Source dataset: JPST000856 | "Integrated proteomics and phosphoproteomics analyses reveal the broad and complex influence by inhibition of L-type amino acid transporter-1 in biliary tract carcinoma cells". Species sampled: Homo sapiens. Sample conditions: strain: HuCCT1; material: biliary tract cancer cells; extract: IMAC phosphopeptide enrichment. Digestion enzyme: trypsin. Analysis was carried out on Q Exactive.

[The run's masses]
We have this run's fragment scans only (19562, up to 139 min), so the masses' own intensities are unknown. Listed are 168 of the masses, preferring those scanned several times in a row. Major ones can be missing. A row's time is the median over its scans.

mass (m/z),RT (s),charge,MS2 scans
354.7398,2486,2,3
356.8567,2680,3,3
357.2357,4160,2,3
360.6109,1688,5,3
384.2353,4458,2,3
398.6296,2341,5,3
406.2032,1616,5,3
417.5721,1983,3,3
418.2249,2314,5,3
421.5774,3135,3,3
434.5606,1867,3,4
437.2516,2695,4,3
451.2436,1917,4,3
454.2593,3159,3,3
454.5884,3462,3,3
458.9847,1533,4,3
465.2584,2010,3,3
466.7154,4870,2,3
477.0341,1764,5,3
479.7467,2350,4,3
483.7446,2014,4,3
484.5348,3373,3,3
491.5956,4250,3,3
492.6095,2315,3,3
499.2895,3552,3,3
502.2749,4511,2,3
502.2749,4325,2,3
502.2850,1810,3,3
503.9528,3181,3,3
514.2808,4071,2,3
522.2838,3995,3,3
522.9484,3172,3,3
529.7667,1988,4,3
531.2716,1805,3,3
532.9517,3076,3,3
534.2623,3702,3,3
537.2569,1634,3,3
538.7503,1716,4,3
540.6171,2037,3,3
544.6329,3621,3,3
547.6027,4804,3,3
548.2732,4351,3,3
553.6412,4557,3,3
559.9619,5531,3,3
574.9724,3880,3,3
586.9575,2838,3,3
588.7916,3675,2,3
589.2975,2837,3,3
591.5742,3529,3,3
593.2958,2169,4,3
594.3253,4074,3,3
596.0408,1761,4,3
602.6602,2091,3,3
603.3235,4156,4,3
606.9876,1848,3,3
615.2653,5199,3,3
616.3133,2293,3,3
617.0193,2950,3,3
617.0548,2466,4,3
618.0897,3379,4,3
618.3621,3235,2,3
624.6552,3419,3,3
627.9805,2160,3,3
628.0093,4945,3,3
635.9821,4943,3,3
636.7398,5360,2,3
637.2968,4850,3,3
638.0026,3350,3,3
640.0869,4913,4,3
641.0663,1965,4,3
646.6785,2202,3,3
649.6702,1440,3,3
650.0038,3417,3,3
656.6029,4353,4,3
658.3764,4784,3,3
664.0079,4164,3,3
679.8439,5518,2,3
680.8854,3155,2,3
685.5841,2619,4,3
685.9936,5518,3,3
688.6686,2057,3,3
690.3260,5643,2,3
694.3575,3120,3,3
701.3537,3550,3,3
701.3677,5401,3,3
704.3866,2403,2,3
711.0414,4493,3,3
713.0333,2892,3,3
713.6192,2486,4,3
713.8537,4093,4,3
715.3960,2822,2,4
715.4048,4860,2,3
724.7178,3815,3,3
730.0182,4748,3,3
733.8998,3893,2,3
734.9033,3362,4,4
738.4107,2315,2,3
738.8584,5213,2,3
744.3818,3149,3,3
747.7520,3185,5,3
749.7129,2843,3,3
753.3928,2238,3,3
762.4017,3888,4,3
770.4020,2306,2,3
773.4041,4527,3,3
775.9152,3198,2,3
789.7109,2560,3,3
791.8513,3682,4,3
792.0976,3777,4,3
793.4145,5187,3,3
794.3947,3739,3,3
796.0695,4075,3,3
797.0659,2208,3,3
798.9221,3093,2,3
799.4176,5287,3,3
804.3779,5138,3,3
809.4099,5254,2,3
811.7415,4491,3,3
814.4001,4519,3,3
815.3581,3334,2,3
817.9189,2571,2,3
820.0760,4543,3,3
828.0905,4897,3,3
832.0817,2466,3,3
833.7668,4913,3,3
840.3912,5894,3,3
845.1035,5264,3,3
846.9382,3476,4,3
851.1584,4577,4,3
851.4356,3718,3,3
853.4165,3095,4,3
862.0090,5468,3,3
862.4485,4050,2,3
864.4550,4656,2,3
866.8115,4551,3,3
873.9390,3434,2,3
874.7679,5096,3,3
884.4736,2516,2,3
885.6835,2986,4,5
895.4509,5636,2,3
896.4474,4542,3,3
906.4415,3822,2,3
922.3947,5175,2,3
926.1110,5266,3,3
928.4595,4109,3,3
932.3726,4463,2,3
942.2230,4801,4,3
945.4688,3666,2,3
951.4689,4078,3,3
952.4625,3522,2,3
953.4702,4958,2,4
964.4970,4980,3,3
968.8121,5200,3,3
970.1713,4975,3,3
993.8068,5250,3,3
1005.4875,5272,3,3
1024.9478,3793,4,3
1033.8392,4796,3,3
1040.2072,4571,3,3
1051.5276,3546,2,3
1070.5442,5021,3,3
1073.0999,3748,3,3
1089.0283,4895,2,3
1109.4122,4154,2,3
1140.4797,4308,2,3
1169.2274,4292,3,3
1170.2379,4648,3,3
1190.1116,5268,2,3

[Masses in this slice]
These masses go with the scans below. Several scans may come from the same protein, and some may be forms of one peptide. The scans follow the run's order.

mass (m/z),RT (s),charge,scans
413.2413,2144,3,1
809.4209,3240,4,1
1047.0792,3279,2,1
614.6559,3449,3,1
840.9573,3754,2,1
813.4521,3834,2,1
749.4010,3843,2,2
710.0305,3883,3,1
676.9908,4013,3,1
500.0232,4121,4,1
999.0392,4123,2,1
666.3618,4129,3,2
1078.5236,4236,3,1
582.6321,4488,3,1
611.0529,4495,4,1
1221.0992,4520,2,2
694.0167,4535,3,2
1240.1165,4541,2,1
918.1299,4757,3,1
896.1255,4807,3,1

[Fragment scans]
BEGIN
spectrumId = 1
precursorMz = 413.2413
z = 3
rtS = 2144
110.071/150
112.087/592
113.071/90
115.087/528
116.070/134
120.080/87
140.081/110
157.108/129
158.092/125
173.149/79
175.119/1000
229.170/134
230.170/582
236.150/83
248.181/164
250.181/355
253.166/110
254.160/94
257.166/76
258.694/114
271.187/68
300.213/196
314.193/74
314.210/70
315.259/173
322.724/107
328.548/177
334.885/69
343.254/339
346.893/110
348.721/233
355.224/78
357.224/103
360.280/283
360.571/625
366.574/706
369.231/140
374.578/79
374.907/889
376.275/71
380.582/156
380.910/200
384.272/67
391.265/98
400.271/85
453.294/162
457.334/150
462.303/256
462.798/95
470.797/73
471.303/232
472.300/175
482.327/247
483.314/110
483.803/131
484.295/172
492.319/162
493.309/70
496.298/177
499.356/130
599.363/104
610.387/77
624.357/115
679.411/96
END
Candidate: (+229.16)-LRQS(+79.97)LRR (confidence 0.95)
Source protein: Meiosis regulator and mRNA stability factor 1 (MARF1, Q9Y4F3) (or a close relative)
Annotated peaks: 175.119 is y1; 343.254 is b1; 499.356 is b2; 250.181 is b2²⁺; 314.210 is b3²⁺; 157.108 is y1-H2O; 158.092 is y1-NH3; 314.193 is y2-NH3; 257.166 is y4-H3PO4²⁺; 482.327 is b2-NH3; 610.387 is b3-NH3; 348.721 is b4-H3PO4²⁺; 483.314 is b6-H3PO4²⁺; 315.259 is a1; 380.582 is precursor-H3PO4³⁺; 112.087 is imm(R-NH3); 230.170 is tag ion

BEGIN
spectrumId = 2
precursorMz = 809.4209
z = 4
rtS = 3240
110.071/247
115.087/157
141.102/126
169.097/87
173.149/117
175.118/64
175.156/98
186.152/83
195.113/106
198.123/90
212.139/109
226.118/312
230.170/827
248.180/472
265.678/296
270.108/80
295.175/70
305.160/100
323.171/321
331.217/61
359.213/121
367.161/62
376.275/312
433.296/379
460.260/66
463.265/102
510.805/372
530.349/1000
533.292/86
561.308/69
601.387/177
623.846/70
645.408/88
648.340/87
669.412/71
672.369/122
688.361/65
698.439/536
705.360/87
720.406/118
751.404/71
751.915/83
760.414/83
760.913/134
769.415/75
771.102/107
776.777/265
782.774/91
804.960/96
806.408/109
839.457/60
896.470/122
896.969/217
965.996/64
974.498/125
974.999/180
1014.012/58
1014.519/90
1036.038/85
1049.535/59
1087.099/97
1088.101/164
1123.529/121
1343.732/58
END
Candidate: (+229.16)-ETTSGTSTEPVK(+229.16)N(+0.98)S(+79.97)SPAPPQPAPGK(+229.16) with an M+1 precursor (confidence 0.65); (+229.16)-ETTSGTSTEPVK(+229.16)NSS(+79.97)PAPPQPAPGK(+229.16) with an M+2 precursor (confidence 0.15)
Source protein: Cyclin-dependent kinase 12 (CDK12, Q9NYV4)
Annotated peaks (first sequence): 376.275 is y1; 433.296 is y2; 530.349 is y3; 265.678 is y3²⁺; 601.387 is y4; 698.439 is y5; 510.805 is y8²⁺; 359.213 is b1; 460.260 is b2; 561.308 is b3; 648.340 is b4; 705.360 is b5; 806.408 is b6; 1123.529 is b9; 896.470 is b13²⁺; 974.498 is b15-H3PO4²⁺; 331.217 is a1; 226.118 is int APG; 323.171 is int PPQ; 669.412 is int PVK(+229.16)N(+0.98); 230.170 is tag ion; 896.969 is b13²⁺+i; 974.999 is b15-H3PO4²⁺+i

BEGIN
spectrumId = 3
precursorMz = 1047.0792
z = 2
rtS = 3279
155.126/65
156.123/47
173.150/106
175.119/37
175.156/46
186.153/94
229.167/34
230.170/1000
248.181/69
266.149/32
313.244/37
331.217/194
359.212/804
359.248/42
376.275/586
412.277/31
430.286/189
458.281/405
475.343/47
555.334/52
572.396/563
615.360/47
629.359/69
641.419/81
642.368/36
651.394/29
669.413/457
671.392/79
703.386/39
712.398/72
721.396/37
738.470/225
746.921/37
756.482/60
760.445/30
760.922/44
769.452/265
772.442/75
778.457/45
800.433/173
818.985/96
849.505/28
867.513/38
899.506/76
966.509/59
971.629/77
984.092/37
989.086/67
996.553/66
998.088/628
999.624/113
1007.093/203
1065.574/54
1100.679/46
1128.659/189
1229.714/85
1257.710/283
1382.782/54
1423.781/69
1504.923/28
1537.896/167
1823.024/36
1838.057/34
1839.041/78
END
Candidate: (+229.16)-EVPSK(+229.16)EEPS(+79.97)PVK(+229.16) (confidence 0.99)
Source protein: Microtubule-associated protein 1B (MAP1B, P46821)
Annotated peaks: 376.275 is y1; 475.343 is y2; 572.396 is y3; 359.212 is b1; 458.281 is b2; 555.334 is b3; 642.368 is b4; 999.624 is b5; 1128.659 is b6; 1257.710 is b7; 629.359 is b7²⁺; 359.248 is y1-NH3; 641.419 is y4-H3PO4; 738.470 is y5-H3PO4; 867.513 is y6-H3PO4; 996.553 is y7-H3PO4; 1537.896 is y10-H3PO4; 769.452 is y10-H3PO4²⁺; 818.985 is y11-H3PO4²⁺; 1423.781 is b9-H3PO4; 712.398 is b9-H3PO4²⁺; 760.922 is b10-H3PO4²⁺; 331.217 is a1; 430.286 is a2; 971.629 is a5; 1229.714 is a7; 998.088 is precursor-H3PO4²⁺; 671.392 is int PSK(+229.16)E; 703.386 is int SK(+229.16)EE; 800.433 is int PSK(+229.16)EE; 230.170 is tag ion

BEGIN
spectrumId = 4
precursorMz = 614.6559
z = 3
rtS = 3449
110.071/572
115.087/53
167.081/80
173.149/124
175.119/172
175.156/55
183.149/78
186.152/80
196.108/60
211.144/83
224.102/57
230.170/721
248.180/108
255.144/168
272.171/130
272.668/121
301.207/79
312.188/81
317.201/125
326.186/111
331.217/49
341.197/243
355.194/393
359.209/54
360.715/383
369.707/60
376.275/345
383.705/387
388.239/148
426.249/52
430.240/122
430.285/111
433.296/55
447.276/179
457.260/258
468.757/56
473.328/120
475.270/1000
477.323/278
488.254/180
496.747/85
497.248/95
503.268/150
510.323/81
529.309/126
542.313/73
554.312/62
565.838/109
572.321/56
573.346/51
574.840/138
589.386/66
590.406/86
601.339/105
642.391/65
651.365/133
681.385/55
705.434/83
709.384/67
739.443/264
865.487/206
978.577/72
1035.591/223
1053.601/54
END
Candidate: (+229.16)-ASSPHGLGS(+79.97)PLVASPR (confidence 0.99)
Source protein: Tensin-4 (TNS4, Q8IZW8)
Annotated peaks: 175.119 is y1; 272.171 is y2; 430.240 is y4; 529.309 is y5; 642.391 is y6; 739.443 is y7; 301.207 is b1; 388.239 is b2; 475.270 is b3; 572.321 is b4; 709.384 is b5; 355.194 is b5²⁺; 383.705 is b6²⁺; 468.757 is b8²⁺; 255.144 is y2-NH3; 341.197 is y3-H2O; 865.487 is y9-H3PO4; 978.577 is y10-H3PO4; 1035.591 is y11-H3PO4; 457.260 is b3-H2O; 554.312 is b4-H2O; 503.268 is b9-H3PO4²⁺; 447.276 is a3; 681.385 is a5; 183.149 is int PL-CO; 211.144 is int PL; 110.071 is imm(H); 230.170 is tag ion

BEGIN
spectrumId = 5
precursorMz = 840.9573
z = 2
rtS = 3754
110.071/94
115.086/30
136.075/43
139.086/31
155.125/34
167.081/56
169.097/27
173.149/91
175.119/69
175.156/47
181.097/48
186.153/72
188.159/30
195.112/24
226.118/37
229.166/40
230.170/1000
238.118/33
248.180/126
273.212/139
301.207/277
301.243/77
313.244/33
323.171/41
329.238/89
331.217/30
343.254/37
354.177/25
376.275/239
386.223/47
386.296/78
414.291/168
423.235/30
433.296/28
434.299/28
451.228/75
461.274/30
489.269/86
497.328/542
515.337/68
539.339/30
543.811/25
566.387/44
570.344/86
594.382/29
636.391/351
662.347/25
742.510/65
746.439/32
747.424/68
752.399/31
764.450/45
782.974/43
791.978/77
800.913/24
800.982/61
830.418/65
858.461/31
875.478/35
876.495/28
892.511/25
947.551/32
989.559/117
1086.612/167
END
Candidate: (+229.16)-AIT(+79.97)PPQQPYK(+229.16) (confidence 0.99)
Source protein: Cyclin-dependent kinase 12 (CDK12, Q9NYV4)
Annotated peaks: 376.275 is y1; 539.339 is y2; 636.391 is y3; 764.450 is y4; 892.511 is y5; 989.559 is y6; 1086.612 is y7; 543.811 is y7²⁺; 301.207 is b1; 414.291 is b2; 746.439 is y4-H2O; 747.424 is y4-NH3; 875.478 is y5-NH3; 497.328 is b3-H3PO4; 594.382 is b4-H3PO4; 947.551 is b7-H3PO4; 273.212 is a1; 386.296 is a2; 195.112 is int PP; 226.118 is int PQ; 323.171 is int PPQ; 354.177 is int PQQ; 451.228 is int PPQQ; 136.075 is imm(Y); 230.170 is tag ion

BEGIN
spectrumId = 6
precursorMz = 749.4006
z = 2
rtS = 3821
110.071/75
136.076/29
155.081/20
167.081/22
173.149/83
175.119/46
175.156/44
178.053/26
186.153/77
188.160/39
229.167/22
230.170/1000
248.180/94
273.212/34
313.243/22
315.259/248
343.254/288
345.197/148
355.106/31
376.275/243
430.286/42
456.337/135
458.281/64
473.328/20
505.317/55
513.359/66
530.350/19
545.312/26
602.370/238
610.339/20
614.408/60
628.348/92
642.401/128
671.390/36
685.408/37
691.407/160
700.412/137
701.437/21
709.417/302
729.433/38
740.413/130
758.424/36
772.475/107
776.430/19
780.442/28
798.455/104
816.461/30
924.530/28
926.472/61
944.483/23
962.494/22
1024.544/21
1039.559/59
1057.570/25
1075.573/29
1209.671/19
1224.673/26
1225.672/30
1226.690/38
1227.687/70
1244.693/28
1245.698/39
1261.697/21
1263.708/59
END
Candidate: (+229.16)-DLST(+79.97)PGLEK(+229.16) (confidence 0.98)
Source protein: Microtubule-associated protein 1B (MAP1B, P46821)
Annotated peaks: 376.275 is y1; 505.317 is y2; 772.475 is y5; 345.197 is b1; 458.281 is b2; 545.312 is b3; 628.348 is b4-H3PO4; 1024.544 is b8-H3PO4; 430.286 is a2; 700.412 is precursor-H3PO4²⁺; 230.170 is tag ion

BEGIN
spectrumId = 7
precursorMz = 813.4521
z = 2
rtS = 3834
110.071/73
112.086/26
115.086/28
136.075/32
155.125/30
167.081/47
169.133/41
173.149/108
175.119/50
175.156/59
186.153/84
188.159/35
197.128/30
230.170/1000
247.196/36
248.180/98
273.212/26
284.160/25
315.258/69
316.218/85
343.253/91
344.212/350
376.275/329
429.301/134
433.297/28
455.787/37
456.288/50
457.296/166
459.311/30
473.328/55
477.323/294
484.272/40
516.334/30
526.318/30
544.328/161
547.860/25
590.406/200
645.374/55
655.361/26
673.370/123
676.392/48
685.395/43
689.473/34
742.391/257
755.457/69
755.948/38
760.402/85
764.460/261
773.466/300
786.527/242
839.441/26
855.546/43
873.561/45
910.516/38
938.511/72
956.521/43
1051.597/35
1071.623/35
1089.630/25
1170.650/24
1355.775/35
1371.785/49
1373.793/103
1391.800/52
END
Candidate: (+229.16)-NLSES(+79.97)PVITK(+229.16) (confidence 0.99)
Source protein: Nucleosome-remodeling factor subunit BPTF (BPTF, Q12830)
Annotated peaks: 376.275 is y1; 477.323 is y2; 590.406 is y3; 689.473 is y4; 786.527 is y5; 344.212 is b1; 457.296 is b2; 544.328 is b3; 673.370 is b4; 459.311 is y2-H2O; 855.546 is y6-H3PO4; 1071.623 is y8-H3PO4; 526.318 is b3-H2O; 655.361 is b4-H2O; 742.391 is b5-H3PO4; 839.441 is b6-H3PO4; 938.511 is b7-H3PO4; 1051.597 is b8-H3PO4; 316.218 is a1; 429.301 is a2; 516.334 is a3; 645.374 is a4; 764.460 is precursor-H3PO4²⁺; 169.133 is int PV-CO; 197.128 is int PV; 230.170 is tag ion

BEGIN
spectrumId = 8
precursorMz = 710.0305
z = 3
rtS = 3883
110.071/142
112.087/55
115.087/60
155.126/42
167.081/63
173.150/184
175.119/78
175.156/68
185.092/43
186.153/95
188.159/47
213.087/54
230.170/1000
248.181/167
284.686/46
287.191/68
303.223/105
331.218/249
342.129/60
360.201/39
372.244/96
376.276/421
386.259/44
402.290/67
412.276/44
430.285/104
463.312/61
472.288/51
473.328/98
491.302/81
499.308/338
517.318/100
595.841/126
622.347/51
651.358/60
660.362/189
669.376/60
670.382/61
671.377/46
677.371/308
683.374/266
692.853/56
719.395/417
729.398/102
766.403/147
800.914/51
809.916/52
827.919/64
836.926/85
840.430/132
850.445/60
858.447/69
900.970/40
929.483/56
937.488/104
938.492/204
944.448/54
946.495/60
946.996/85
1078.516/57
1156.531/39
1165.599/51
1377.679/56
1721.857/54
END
Candidate: (+229.16)-TVS(+79.97)PDEITTRPMDK(+229.16) (confidence 0.85); (+229.16)-TVSPDEIT(+79.97)TRPMDK(+229.16) (confidence 0.10)
The site of the modification is ambiguous.
Source protein: Outer kinetochore KNL1 complex subunit KNL1 (KNL1, Q8NG31)
Annotated peaks (first sequence): 376.276 is y1; 491.302 is y2; 622.347 is y3; 719.395 is y4; 360.201 is y4²⁺; 595.841 is y8²⁺; 660.362 is y9²⁺; 766.403 is y11²⁺; 331.218 is b1; 430.285 is b2; 651.358 is y9-H2O²⁺; 800.914 is y12-H3PO4²⁺; 850.445 is y13-H3PO4²⁺; 412.276 is b2-H2O; 499.308 is b3-H3PO4; 840.430 is b6-H3PO4; 827.919 is b13-H3PO4²⁺; 303.223 is a1; 402.290 is a2; 677.371 is precursor-H3PO4³⁺; 185.092 is int PD-CO; 213.087 is int PD; 342.129 is int PDE; 472.288 is int ITTR; 112.087 is imm(R-NH3); 230.170 is tag ion

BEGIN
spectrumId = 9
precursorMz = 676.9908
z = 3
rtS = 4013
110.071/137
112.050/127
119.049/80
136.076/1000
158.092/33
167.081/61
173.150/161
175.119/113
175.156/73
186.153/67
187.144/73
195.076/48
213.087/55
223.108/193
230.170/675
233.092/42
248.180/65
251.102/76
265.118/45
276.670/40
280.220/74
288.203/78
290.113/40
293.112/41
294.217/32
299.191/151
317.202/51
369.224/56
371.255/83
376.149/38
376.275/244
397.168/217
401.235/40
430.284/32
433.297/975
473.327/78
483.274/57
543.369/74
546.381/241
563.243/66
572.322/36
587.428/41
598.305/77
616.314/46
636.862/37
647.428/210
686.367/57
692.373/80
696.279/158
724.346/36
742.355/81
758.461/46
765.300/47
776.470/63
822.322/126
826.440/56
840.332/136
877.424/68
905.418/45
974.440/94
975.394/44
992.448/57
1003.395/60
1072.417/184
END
Candidate: (+229.16)-S(+79.97)PSDSGYSYETIGK(+229.16) (confidence 0.95)
Source protein: Microtubule-associated protein 1B (MAP1B, P46821)
Annotated peaks: 376.275 is y1; 433.297 is y2; 546.381 is y3; 647.428 is y4; 776.470 is y5; 397.168 is b1; 696.279 is b4; 840.332 is b6; 1003.395 is b7; 758.461 is y5-H2O; 483.274 is b3-H3PO4; 563.243 is b3-H2O; 598.305 is b4-H3PO4; 765.300 is b5-H2O; 742.355 is b6-H3PO4; 822.322 is b6-H2O; 905.418 is b7-H3PO4; 992.448 is b8-H3PO4; 1072.417 is b8-H2O; 223.108 is int YS-CO; 233.092 is int YS-H2O; 251.102 is int YS; 265.118 is int YE-CO; 293.112 is int YE; 136.076 is imm(Y); 230.170 is tag ion

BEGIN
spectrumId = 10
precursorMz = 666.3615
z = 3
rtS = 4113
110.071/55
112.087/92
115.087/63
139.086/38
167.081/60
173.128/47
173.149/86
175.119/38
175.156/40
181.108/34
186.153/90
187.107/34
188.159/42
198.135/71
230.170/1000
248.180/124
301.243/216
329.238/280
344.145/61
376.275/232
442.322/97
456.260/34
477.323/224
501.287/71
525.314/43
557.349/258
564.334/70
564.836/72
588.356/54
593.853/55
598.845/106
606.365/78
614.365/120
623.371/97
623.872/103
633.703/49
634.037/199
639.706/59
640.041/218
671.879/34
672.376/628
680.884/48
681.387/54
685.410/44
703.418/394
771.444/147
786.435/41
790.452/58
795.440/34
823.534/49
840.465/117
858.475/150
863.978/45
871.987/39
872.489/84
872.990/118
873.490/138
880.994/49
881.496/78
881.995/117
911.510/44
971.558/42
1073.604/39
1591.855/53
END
Candidate: (+229.16)-VLDDVSIRS(+79.97)PETK(+229.16) (confidence 0.99)
Source protein: Nucleosome-remodeling factor subunit BPTF (BPTF, Q12830)
Annotated peaks: 376.275 is y1; 477.323 is y2; 606.365 is y3; 703.418 is y4; 329.238 is b1; 442.322 is b2; 557.349 is b3; 672.376 is b4; 771.444 is b5; 858.475 is b6; 971.558 is b7; 564.334 is b8²⁺; 588.356 is y3-H2O; 685.410 is y4-H2O; 564.836 is y8-H3PO4²⁺; 614.365 is y9-H3PO4²⁺; 671.879 is y10-H3PO4²⁺; 840.465 is b6-H2O; 598.845 is b9-H3PO4²⁺; 301.243 is a1; 633.703 is precursor-H3PO4³⁺; 187.107 is int VS; 344.145 is int LDD; 112.087 is imm(R-NH3); 230.170 is tag ion

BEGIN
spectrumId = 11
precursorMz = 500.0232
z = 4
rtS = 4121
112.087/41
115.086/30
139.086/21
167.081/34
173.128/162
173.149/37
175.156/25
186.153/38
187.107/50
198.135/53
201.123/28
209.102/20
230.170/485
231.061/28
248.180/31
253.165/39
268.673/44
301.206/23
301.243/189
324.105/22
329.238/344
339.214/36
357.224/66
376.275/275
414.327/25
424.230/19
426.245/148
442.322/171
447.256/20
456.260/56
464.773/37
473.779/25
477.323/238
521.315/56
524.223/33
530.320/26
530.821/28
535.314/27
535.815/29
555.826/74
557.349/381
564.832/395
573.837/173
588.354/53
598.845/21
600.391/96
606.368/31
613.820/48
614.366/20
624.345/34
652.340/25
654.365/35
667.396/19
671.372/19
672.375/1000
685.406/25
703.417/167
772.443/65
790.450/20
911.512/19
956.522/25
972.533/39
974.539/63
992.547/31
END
The same neutral mass as scan 10, at another charge and at about the same time. Recurring here: that scan's b1, b2, b3, b4, y1, y2, y3 and y4.
Candidate: (+229.16)-VLDDVSIRS(+79.97)PETK(+229.16) (confidence 0.70); (+229.16)-VLDDVS(+79.97)IRSPETK(+229.16) (confidence 0.30)
The site of the modification is ambiguous.
Source protein: Nucleosome-remodeling factor subunit BPTF (BPTF, Q12830)
Annotated peaks (first sequence): 376.275 is y1; 477.323 is y2; 606.368 is y3; 703.417 is y4; 613.820 is y8²⁺; 329.238 is b1; 442.322 is b2; 557.349 is b3; 672.375 is b4; 588.354 is y3-H2O; 685.406 is y4-H2O; 772.443 is y5-H3PO4; 464.773 is y6-H3PO4²⁺; 521.315 is y7-H3PO4²⁺; 564.832 is y8-H3PO4²⁺; 614.366 is y9-H3PO4²⁺; 654.365 is b4-H2O; 555.826 is b8-NH3²⁺; 598.845 is b9-H3PO4²⁺; 301.243 is a1; 414.327 is a2; 173.128 is int SI-CO; 187.107 is int VS; 201.123 is int SI; 231.061 is int DD; 324.105 is int RS(+79.97); 339.214 is int SIR-H2O; 357.224 is int SIR; 524.223 is int SIRS(+79.97); 112.087 is imm(R-NH3); 230.170 is tag ion

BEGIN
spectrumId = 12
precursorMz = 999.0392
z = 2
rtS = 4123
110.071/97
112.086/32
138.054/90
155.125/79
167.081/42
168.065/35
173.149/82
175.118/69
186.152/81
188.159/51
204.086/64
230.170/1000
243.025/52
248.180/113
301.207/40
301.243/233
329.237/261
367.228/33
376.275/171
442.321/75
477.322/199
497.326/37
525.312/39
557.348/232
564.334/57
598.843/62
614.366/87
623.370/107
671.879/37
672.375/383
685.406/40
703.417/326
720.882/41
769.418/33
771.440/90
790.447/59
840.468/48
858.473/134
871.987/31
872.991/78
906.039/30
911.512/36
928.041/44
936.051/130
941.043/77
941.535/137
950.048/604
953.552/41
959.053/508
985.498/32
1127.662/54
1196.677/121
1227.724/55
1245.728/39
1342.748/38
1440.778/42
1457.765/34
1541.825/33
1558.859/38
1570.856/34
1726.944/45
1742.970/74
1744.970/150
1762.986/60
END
Same neutral mass as scan 10, in a different charge state and at about the same time. Shared peaks include that scan's b3, b4, b5, b6, b8²⁺, y1, y2 and y4.
Candidate: (+229.16)-VLDDVSIRS(+79.97)PETK(+229.16) (confidence 0.99)
Source protein: Nucleosome-remodeling factor subunit BPTF (BPTF, Q12830)
Annotated peaks: 376.275 is y1; 477.322 is y2; 703.417 is y4; 329.237 is b1; 442.321 is b2; 557.348 is b3; 672.375 is b4; 771.440 is b5; 858.473 is b6; 1127.662 is b8; 564.334 is b8²⁺; 685.406 is y4-H2O; 1227.724 is y9-H3PO4; 614.366 is y9-H3PO4²⁺; 1342.748 is y10-H3PO4; 671.879 is y10-H3PO4²⁺; 1457.765 is y11-H3PO4; 1570.856 is y12-H3PO4; 840.468 is b6-H2O; 953.552 is b7-H2O; 1196.677 is b9-H3PO4; 598.843 is b9-H3PO4²⁺; 301.243 is a1; 950.048 is precursor-H3PO4²⁺; 112.086 is imm(R-NH3); 230.170 is tag ion

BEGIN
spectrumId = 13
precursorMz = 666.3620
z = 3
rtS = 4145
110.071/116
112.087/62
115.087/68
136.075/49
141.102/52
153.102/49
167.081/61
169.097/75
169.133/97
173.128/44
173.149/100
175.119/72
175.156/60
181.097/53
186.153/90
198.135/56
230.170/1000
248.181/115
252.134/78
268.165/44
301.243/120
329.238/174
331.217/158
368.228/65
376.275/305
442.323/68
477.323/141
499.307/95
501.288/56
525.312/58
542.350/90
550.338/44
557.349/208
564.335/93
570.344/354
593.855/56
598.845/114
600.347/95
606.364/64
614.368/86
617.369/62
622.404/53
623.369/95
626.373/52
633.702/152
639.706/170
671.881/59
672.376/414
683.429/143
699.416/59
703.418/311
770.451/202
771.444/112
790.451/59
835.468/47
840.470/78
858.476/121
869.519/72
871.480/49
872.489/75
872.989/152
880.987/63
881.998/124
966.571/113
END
Same neutral mass as scan 12, at another charge and at about the same time. The peaks in common include that scan's b3, b4, b5, b6, b8²⁺, y1, y2 and y4.
Candidate: (+229.16)-VLDDVSIRS(+79.97)PETK(+229.16) (confidence 0.90); (+229.16)-VLDDVS(+79.97)IRSPETK(+229.16) (confidence 0.05)
The site of the modification is ambiguous.
Source protein: Nucleosome-remodeling factor subunit BPTF (BPTF, Q12830)
Annotated peaks (first sequence): 376.275 is y1; 477.323 is y2; 606.364 is y3; 703.418 is y4; 329.238 is b1; 442.323 is b2; 557.349 is b3; 672.376 is b4; 771.444 is b5; 858.476 is b6; 564.335 is b8²⁺; 614.368 is y9-H3PO4²⁺; 671.881 is y10-H3PO4²⁺; 840.470 is b6-H2O; 598.845 is b9-H3PO4²⁺; 301.243 is a1; 633.702 is precursor-H3PO4³⁺; 112.087 is imm(R-NH3); 230.170 is tag ion

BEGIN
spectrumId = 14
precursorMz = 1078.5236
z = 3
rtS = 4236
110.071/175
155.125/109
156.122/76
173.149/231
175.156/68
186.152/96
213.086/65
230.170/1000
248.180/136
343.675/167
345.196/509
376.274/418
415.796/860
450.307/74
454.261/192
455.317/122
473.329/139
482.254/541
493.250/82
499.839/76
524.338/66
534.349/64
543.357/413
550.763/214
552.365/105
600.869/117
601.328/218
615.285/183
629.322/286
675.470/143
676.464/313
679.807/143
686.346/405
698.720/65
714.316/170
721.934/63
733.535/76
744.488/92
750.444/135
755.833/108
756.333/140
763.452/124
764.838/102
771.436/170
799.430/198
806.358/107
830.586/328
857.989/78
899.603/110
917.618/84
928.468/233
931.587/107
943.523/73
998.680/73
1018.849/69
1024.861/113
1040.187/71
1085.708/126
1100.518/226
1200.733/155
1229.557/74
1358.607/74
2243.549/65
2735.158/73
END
Candidate: (+229.16)-DHFGLEGDEESTM(+15.99)LEDSVS(+79.97)PK(+229.16)K(+229.16) (confidence 0.98)
Source protein: Talin-1 (TLN1, Q9Y490)
Annotated peaks: 376.274 is y1; 733.535 is y2; 830.586 is y3; 415.796 is y3²⁺; 345.196 is b1; 482.254 is b2; 629.322 is b3; 686.346 is b4; 343.675 is b4²⁺; 799.430 is b5; 928.468 is b6; 493.250 is b7²⁺; 1100.518 is b8; 550.763 is b8²⁺; 1229.557 is b9; 615.285 is b9²⁺; 1358.607 is b10; 679.807 is b10²⁺; 899.603 is y4-H3PO4; 450.307 is y4-H3PO4²⁺; 998.680 is y5-H3PO4; 499.839 is y5-H3PO4²⁺; 1085.708 is y6-H3PO4; 543.357 is y6-H3PO4²⁺; 1200.733 is y7-H3PO4; 600.869 is y7-H3PO4²⁺; 721.934 is y9-H3PO4²⁺; 714.316 is b11-H2O²⁺; 764.838 is b12-H2O²⁺; 454.261 is a2; 601.328 is a3; 771.436 is a5; 455.317 is int PK(+229.16); 110.071 is imm(H); 230.170 is tag ion

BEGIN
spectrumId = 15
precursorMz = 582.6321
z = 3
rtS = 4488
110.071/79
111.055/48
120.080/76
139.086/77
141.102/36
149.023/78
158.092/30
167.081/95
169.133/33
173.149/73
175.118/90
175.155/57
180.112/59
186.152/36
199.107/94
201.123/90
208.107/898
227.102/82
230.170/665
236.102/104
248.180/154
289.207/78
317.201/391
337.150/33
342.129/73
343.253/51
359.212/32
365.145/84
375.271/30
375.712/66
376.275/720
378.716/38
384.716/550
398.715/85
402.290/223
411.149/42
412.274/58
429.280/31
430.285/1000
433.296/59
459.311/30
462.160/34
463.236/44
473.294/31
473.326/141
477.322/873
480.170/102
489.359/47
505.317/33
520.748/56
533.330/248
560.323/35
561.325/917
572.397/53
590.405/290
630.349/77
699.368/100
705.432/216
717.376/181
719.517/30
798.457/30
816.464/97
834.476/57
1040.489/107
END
Candidate: (+229.16)-SLMSS(+79.97)PEDLTK(+229.16) (confidence 0.75); (+229.16)-SLMS(+79.97)SPEDLTK(+229.16) (confidence 0.20)
The site of the modification is ambiguous.
Source protein: Microtubule-associated protein 1B (MAP1B, P46821)
Annotated peaks (first sequence): 376.275 is y1; 477.322 is y2; 590.405 is y3; 705.432 is y4; 834.476 is y5; 317.201 is b1; 430.285 is b2; 561.325 is b3; 459.311 is y2-H2O; 572.397 is y3-H2O; 816.464 is y5-H2O; 412.274 is b2-H2O; 630.349 is b4-H2O; 717.376 is b5-H3PO4; 289.207 is a1; 402.290 is a2; 533.330 is a3; 199.107 is int PE-CO; 227.102 is int PE; 342.129 is int PED; 230.170 is tag ion

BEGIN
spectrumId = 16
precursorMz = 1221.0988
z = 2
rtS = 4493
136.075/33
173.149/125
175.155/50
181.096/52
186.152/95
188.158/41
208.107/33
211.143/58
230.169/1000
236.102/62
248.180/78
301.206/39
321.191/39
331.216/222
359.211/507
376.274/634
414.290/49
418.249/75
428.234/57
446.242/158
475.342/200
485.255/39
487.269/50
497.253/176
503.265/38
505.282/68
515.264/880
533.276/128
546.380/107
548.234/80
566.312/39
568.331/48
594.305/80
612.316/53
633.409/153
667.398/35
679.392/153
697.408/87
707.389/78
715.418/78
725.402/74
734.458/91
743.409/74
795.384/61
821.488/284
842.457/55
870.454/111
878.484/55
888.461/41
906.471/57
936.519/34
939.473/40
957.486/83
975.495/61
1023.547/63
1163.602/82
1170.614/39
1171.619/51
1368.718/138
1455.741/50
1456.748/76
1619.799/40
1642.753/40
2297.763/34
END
Candidate: (+229.16)-ESSPLYS(+79.97)PTFSDSTSAVK(+229.16) (confidence 0.99)
Source protein: Microtubule-associated protein 1B (MAP1B, P46821)
Annotated peaks: 376.274 is y1; 475.342 is y2; 546.380 is y3; 633.409 is y4; 734.458 is y5; 821.488 is y6; 936.519 is y7; 1023.547 is y8; 1170.614 is y9; 1368.718 is y11; 359.211 is b1; 446.242 is b2; 533.276 is b3; 743.409 is b5; 906.471 is b6; 428.234 is b2-H2O; 515.264 is b3-H2O; 612.316 is b4-H2O; 725.402 is b5-H2O; 888.461 is b6-H2O; 975.495 is b7-H3PO4; 331.216 is a1; 418.249 is a2; 505.282 is a3; 715.418 is a5; 878.484 is a6; 211.143 is int PL; 548.234 is int PTFSD; 136.075 is imm(Y); 230.169 is tag ion; 1171.619 is y9+i

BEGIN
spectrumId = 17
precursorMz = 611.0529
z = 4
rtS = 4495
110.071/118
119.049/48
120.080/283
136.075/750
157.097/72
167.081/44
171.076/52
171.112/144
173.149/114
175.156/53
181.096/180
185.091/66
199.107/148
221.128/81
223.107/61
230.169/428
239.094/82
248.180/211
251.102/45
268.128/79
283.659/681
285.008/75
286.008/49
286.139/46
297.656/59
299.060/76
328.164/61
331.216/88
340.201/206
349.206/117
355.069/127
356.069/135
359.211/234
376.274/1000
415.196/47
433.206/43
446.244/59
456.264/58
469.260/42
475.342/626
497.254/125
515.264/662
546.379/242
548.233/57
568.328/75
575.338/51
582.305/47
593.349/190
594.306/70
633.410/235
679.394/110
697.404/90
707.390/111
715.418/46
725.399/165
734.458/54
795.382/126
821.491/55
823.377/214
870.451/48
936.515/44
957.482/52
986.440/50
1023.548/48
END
The same neutral mass as scan 16, at another charge and at about the same time. A modification may sit on another residue here, which would move the fragments between the two sites. The peaks in common include that scan's y1, y2, y3, y4, y5, y6, y7 and y8.
Candidate: (+229.16)-ESS(+79.97)PLYSPTFSDSTSAVK(+229.16) (confidence 0.95)
Source protein: Microtubule-associated protein 1B (MAP1B, P46821)
Annotated peaks: 376.274 is y1; 475.342 is y2; 546.379 is y3; 633.410 is y4; 734.458 is y5; 821.491 is y6; 936.515 is y7; 1023.548 is y8; 359.211 is b1; 446.244 is b2; 823.377 is b5; 986.440 is b6; 515.264 is b3-H3PO4; 725.399 is b5-H3PO4; 331.216 is a1; 795.382 is a5; 157.097 is int SP-CO; 167.081 is int SP-H2O; 171.112 is int AV; 181.096 is int PT-H2O; 185.091 is int SP; 199.107 is int PT; 223.107 is int YS-CO; 251.102 is int YS; 268.128 is int SPT-H2O; 286.139 is int SPT; 433.206 is int SPTF; 548.233 is int PTFSD; 120.080 is imm(F); 136.075 is imm(Y); 230.169 is tag ion

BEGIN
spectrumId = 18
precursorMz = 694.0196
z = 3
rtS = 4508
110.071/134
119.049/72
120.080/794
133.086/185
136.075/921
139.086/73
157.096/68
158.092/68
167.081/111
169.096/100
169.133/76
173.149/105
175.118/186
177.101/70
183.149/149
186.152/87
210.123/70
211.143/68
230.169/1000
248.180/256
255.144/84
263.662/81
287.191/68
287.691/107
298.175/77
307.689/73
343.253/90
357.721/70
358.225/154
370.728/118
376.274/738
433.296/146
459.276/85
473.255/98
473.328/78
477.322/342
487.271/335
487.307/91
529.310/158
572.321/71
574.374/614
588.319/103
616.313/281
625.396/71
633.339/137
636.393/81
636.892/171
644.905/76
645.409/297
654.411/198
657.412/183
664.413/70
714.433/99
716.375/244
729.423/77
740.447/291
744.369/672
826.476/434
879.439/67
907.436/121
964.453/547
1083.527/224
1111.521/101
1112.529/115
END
Candidate: (+229.16)-GAEEQYGFLTT(+79.97)PTK(+229.16) (confidence 0.95); (+229.16)-GAEEQYGFLT(+79.97)TPTK(+229.16) (confidence 0.05)
The site of the modification is ambiguous.
Source protein: Microtubule-associated protein 1B (MAP1B, P46821)
Annotated peaks (first sequence): 376.274 is y1; 477.322 is y2; 574.374 is y3; 287.691 is y3²⁺; 287.191 is b1; 358.225 is b2; 487.271 is b3; 616.313 is b4; 744.369 is b5; 907.436 is b6; 964.453 is b7; 1111.521 is b8; 657.412 is y4-H3PO4; 459.276 is a3; 588.319 is a4; 716.375 is a5; 879.439 is a6; 1083.527 is a8; 120.080 is imm(F); 136.075 is imm(Y); 230.169 is tag ion; 1112.529 is b8+i

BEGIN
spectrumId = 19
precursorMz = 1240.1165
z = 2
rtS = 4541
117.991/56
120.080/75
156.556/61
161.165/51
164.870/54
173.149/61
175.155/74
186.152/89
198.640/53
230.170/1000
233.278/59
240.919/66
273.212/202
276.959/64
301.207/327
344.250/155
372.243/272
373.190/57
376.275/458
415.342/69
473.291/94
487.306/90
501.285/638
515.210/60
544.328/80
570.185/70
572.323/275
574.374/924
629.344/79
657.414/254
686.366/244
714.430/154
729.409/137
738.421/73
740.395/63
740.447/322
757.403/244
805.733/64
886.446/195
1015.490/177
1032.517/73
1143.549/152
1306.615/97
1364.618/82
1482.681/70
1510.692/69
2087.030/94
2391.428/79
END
Relative to scan 18, the neutral mass is about 399.18 Da heavier. Recurring here: scan 18's y1 and y3. Moved by the same mass: scan 18's b1 to 686.366 (b6 here), b2 to 757.403 (b7 here), b3 to 886.446 (b8 here), b4 to 1015.490 (b9 here), b5 to 1143.549 (b10 here).
Candidate: (+229.16)-AAEAGGAEEQYGFLTT(+79.97)PTK(+229.16) (confidence 0.98)
Source protein: Microtubule-associated protein 1B (MAP1B, P46821)
Annotated peaks: 376.275 is y1; 574.374 is y3; 301.207 is b1; 372.243 is b2; 501.285 is b3; 572.323 is b4; 629.344 is b5; 686.366 is b6; 757.403 is b7; 886.446 is b8; 1015.490 is b9; 1143.549 is b10; 1306.615 is b11; 1510.692 is b13; 657.414 is y4-H3PO4; 273.212 is a1; 344.250 is a2; 473.291 is a3; 544.328 is a4; 729.409 is a7; 120.080 is imm(F); 230.170 is tag ion

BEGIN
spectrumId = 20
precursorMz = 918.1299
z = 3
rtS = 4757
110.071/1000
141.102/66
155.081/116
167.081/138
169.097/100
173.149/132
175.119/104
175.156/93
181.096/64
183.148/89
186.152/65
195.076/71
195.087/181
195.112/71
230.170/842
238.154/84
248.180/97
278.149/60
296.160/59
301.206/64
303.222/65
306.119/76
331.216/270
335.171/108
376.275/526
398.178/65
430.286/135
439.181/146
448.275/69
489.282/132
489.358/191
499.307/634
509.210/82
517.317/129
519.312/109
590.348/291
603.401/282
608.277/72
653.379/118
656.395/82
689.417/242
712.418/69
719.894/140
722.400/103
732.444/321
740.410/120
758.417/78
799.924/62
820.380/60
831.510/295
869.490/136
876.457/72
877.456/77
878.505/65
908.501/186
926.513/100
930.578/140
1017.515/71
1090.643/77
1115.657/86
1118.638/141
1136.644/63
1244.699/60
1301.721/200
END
Candidate: (+229.16)-TVS(+79.97)PGS(+79.97)VSPIHGQ(+0.98)GQVVENLK(+229.16) (confidence 0.80); (+229.16)-TVS(+79.97)PGSVS(+79.97)PIHGQGQVVENLK(+229.16) with an M+1 precursor (confidence 0.05)
Source protein: Intersectin-2 (ITSN2, Q9NZM3)
Annotated peaks (first sequence): 376.275 is y1; 489.358 is y2; 603.401 is y3; 732.444 is y4; 831.510 is y5; 930.578 is y6; 1115.657 is y8; 1244.699 is y9; 1301.721 is y10; 719.894 is y11²⁺; 331.216 is b1; 430.286 is b2; 499.307 is b3-H3PO4; 653.379 is b5-H3PO4; 820.380 is b6-H3PO4; 303.222 is a1; 155.081 is int PG; 195.087 is int HG; 110.071 is imm(H); 230.170 is tag ion

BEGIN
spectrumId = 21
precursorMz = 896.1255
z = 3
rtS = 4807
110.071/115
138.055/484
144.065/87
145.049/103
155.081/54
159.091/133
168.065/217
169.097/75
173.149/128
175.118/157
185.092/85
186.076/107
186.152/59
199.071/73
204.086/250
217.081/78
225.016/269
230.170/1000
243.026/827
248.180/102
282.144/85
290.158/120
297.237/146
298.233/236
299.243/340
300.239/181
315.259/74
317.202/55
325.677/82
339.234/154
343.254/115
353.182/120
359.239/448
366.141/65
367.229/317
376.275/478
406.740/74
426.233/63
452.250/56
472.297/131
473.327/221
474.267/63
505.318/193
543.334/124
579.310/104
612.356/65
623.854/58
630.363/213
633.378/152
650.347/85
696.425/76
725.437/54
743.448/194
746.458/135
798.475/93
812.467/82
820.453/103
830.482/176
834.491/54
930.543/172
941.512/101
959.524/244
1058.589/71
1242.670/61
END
Candidate: (+229.16)-IEASLSEVS(+79.97)EAGASNPSLQEK(+229.16) with an M+2 precursor (confidence 0.60); (+229.16)-IEASLSEVSEAGAS(+79.97)NPSLQEK(+229.16) with an M+2 precursor (confidence 0.35)
The site of the modification is ambiguous.
Source protein: Microtubule-actin cross-linking factor 1, isoforms 6/7 (MACF1, O94854)
Annotated peaks (first sequence): 376.275 is y1; 505.318 is y2; 633.378 is y3; 746.458 is y4; 930.543 is y6; 343.254 is b1; 472.297 is b2; 543.334 is b3; 630.363 is b4; 743.448 is b5; 830.482 is b6; 959.524 is b7; 1058.589 is b8; 612.356 is b4-H2O; 725.437 is b5-H2O; 812.467 is b6-H2O; 941.512 is b7-H2O; 315.259 is a1; 426.233 is int PSLQ; 230.170 is tag ion

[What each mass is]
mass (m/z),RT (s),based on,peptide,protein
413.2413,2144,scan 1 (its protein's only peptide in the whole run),(+229.16)-LRQS(+79.97)LRR,MARF1 (or a close relative) (rests on one peptide)
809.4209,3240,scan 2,(+229.16)-ETTSGTSTEPVK(+229.16)N(+0.98)S(+79.97)SPAPPQPAPGK(+229.16) with an M+1 precursor (modification uncertain),CDK12
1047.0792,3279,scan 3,(+229.16)-EVPSK(+229.16)EEPS(+79.97)PVK(+229.16),MAP1B
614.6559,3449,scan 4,(+229.16)-ASSPHGLGS(+79.97)PLVASPR,TNS4
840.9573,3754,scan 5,(+229.16)-AIT(+79.97)PPQQPYK(+229.16),CDK12
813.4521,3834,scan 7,(+229.16)-NLSES(+79.97)PVITK(+229.16),BPTF
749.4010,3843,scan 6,(+229.16)-DLST(+79.97)PGLEK(+229.16),MAP1B
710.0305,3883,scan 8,(+229.16)-TVS(+79.97)PDEITTRPMDK(+229.16) (site uncertain),KNL1
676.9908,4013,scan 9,(+229.16)-S(+79.97)PSDSGYSYETIGK(+229.16),MAP1B
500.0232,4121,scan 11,(+229.16)-VLDDVSIRS(+79.97)PETK(+229.16) (site uncertain),BPTF
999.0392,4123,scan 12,(+229.16)-VLDDVSIRS(+79.97)PETK(+229.16),BPTF
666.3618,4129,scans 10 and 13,(+229.16)-VLDDVSIRS(+79.97)PETK(+229.16),BPTF
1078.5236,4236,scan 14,(+229.16)-DHFGLEGDEESTM(+15.99)LEDSVS(+79.97)PK(+229.16)K(+229.16),TLN1
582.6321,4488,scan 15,(+229.16)-SLMSS(+79.97)PEDLTK(+229.16) (site uncertain),MAP1B
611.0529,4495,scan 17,(+229.16)-ESS(+79.97)PLYSPTFSDSTSAVK(+229.16),MAP1B
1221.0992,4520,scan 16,(+229.16)-ESSPLYS(+79.97)PTFSDSTSAVK(+229.16),MAP1B
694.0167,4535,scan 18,(+229.16)-GAEEQYGFLTT(+79.97)PTK(+229.16) (site uncertain),MAP1B
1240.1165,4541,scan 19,(+229.16)-AAEAGGAEEQYGFLTT(+79.97)PTK(+229.16),MAP1B
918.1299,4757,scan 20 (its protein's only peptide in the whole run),(+229.16)-TVS(+79.97)PGS(+79.97)VSPIHGQ(+0.98)GQVVENLK(+229.16) (modification uncertain),ITSN2 (rests on one peptide)
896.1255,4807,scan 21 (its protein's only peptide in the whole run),(+229.16)-IEASLSEVS(+79.97)EAGASNPSLQEK(+229.16) with an M+2 precursor (site uncertain),MACF1 (rests on one peptide)

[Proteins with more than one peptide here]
- Scans 2 and 5: 2 peptides of Cyclin-dependent kinase 12 (CDK12, Q9NYV4). These scans cover residues 690-699 and 1069-1093 of its 1490 residues.
- Scans 3, 6, 9, 15, 16, 17, 18 and 19: 7 peptides of Microtubule-associated protein 1B (MAP1B, P46821). These scans cover residues 606-617, 828-838, 1052-1070, 1791-1808, 1850-1858 and 1915-1928 of its 2468 residues.
- Scans 7, 10, 11, 12 and 13: 2 peptides of Nucleosome-remodeling factor subunit BPTF (BPTF, Q12830). These scans cover residues 1227-1236 and 1292-1304 of its 3046 residues.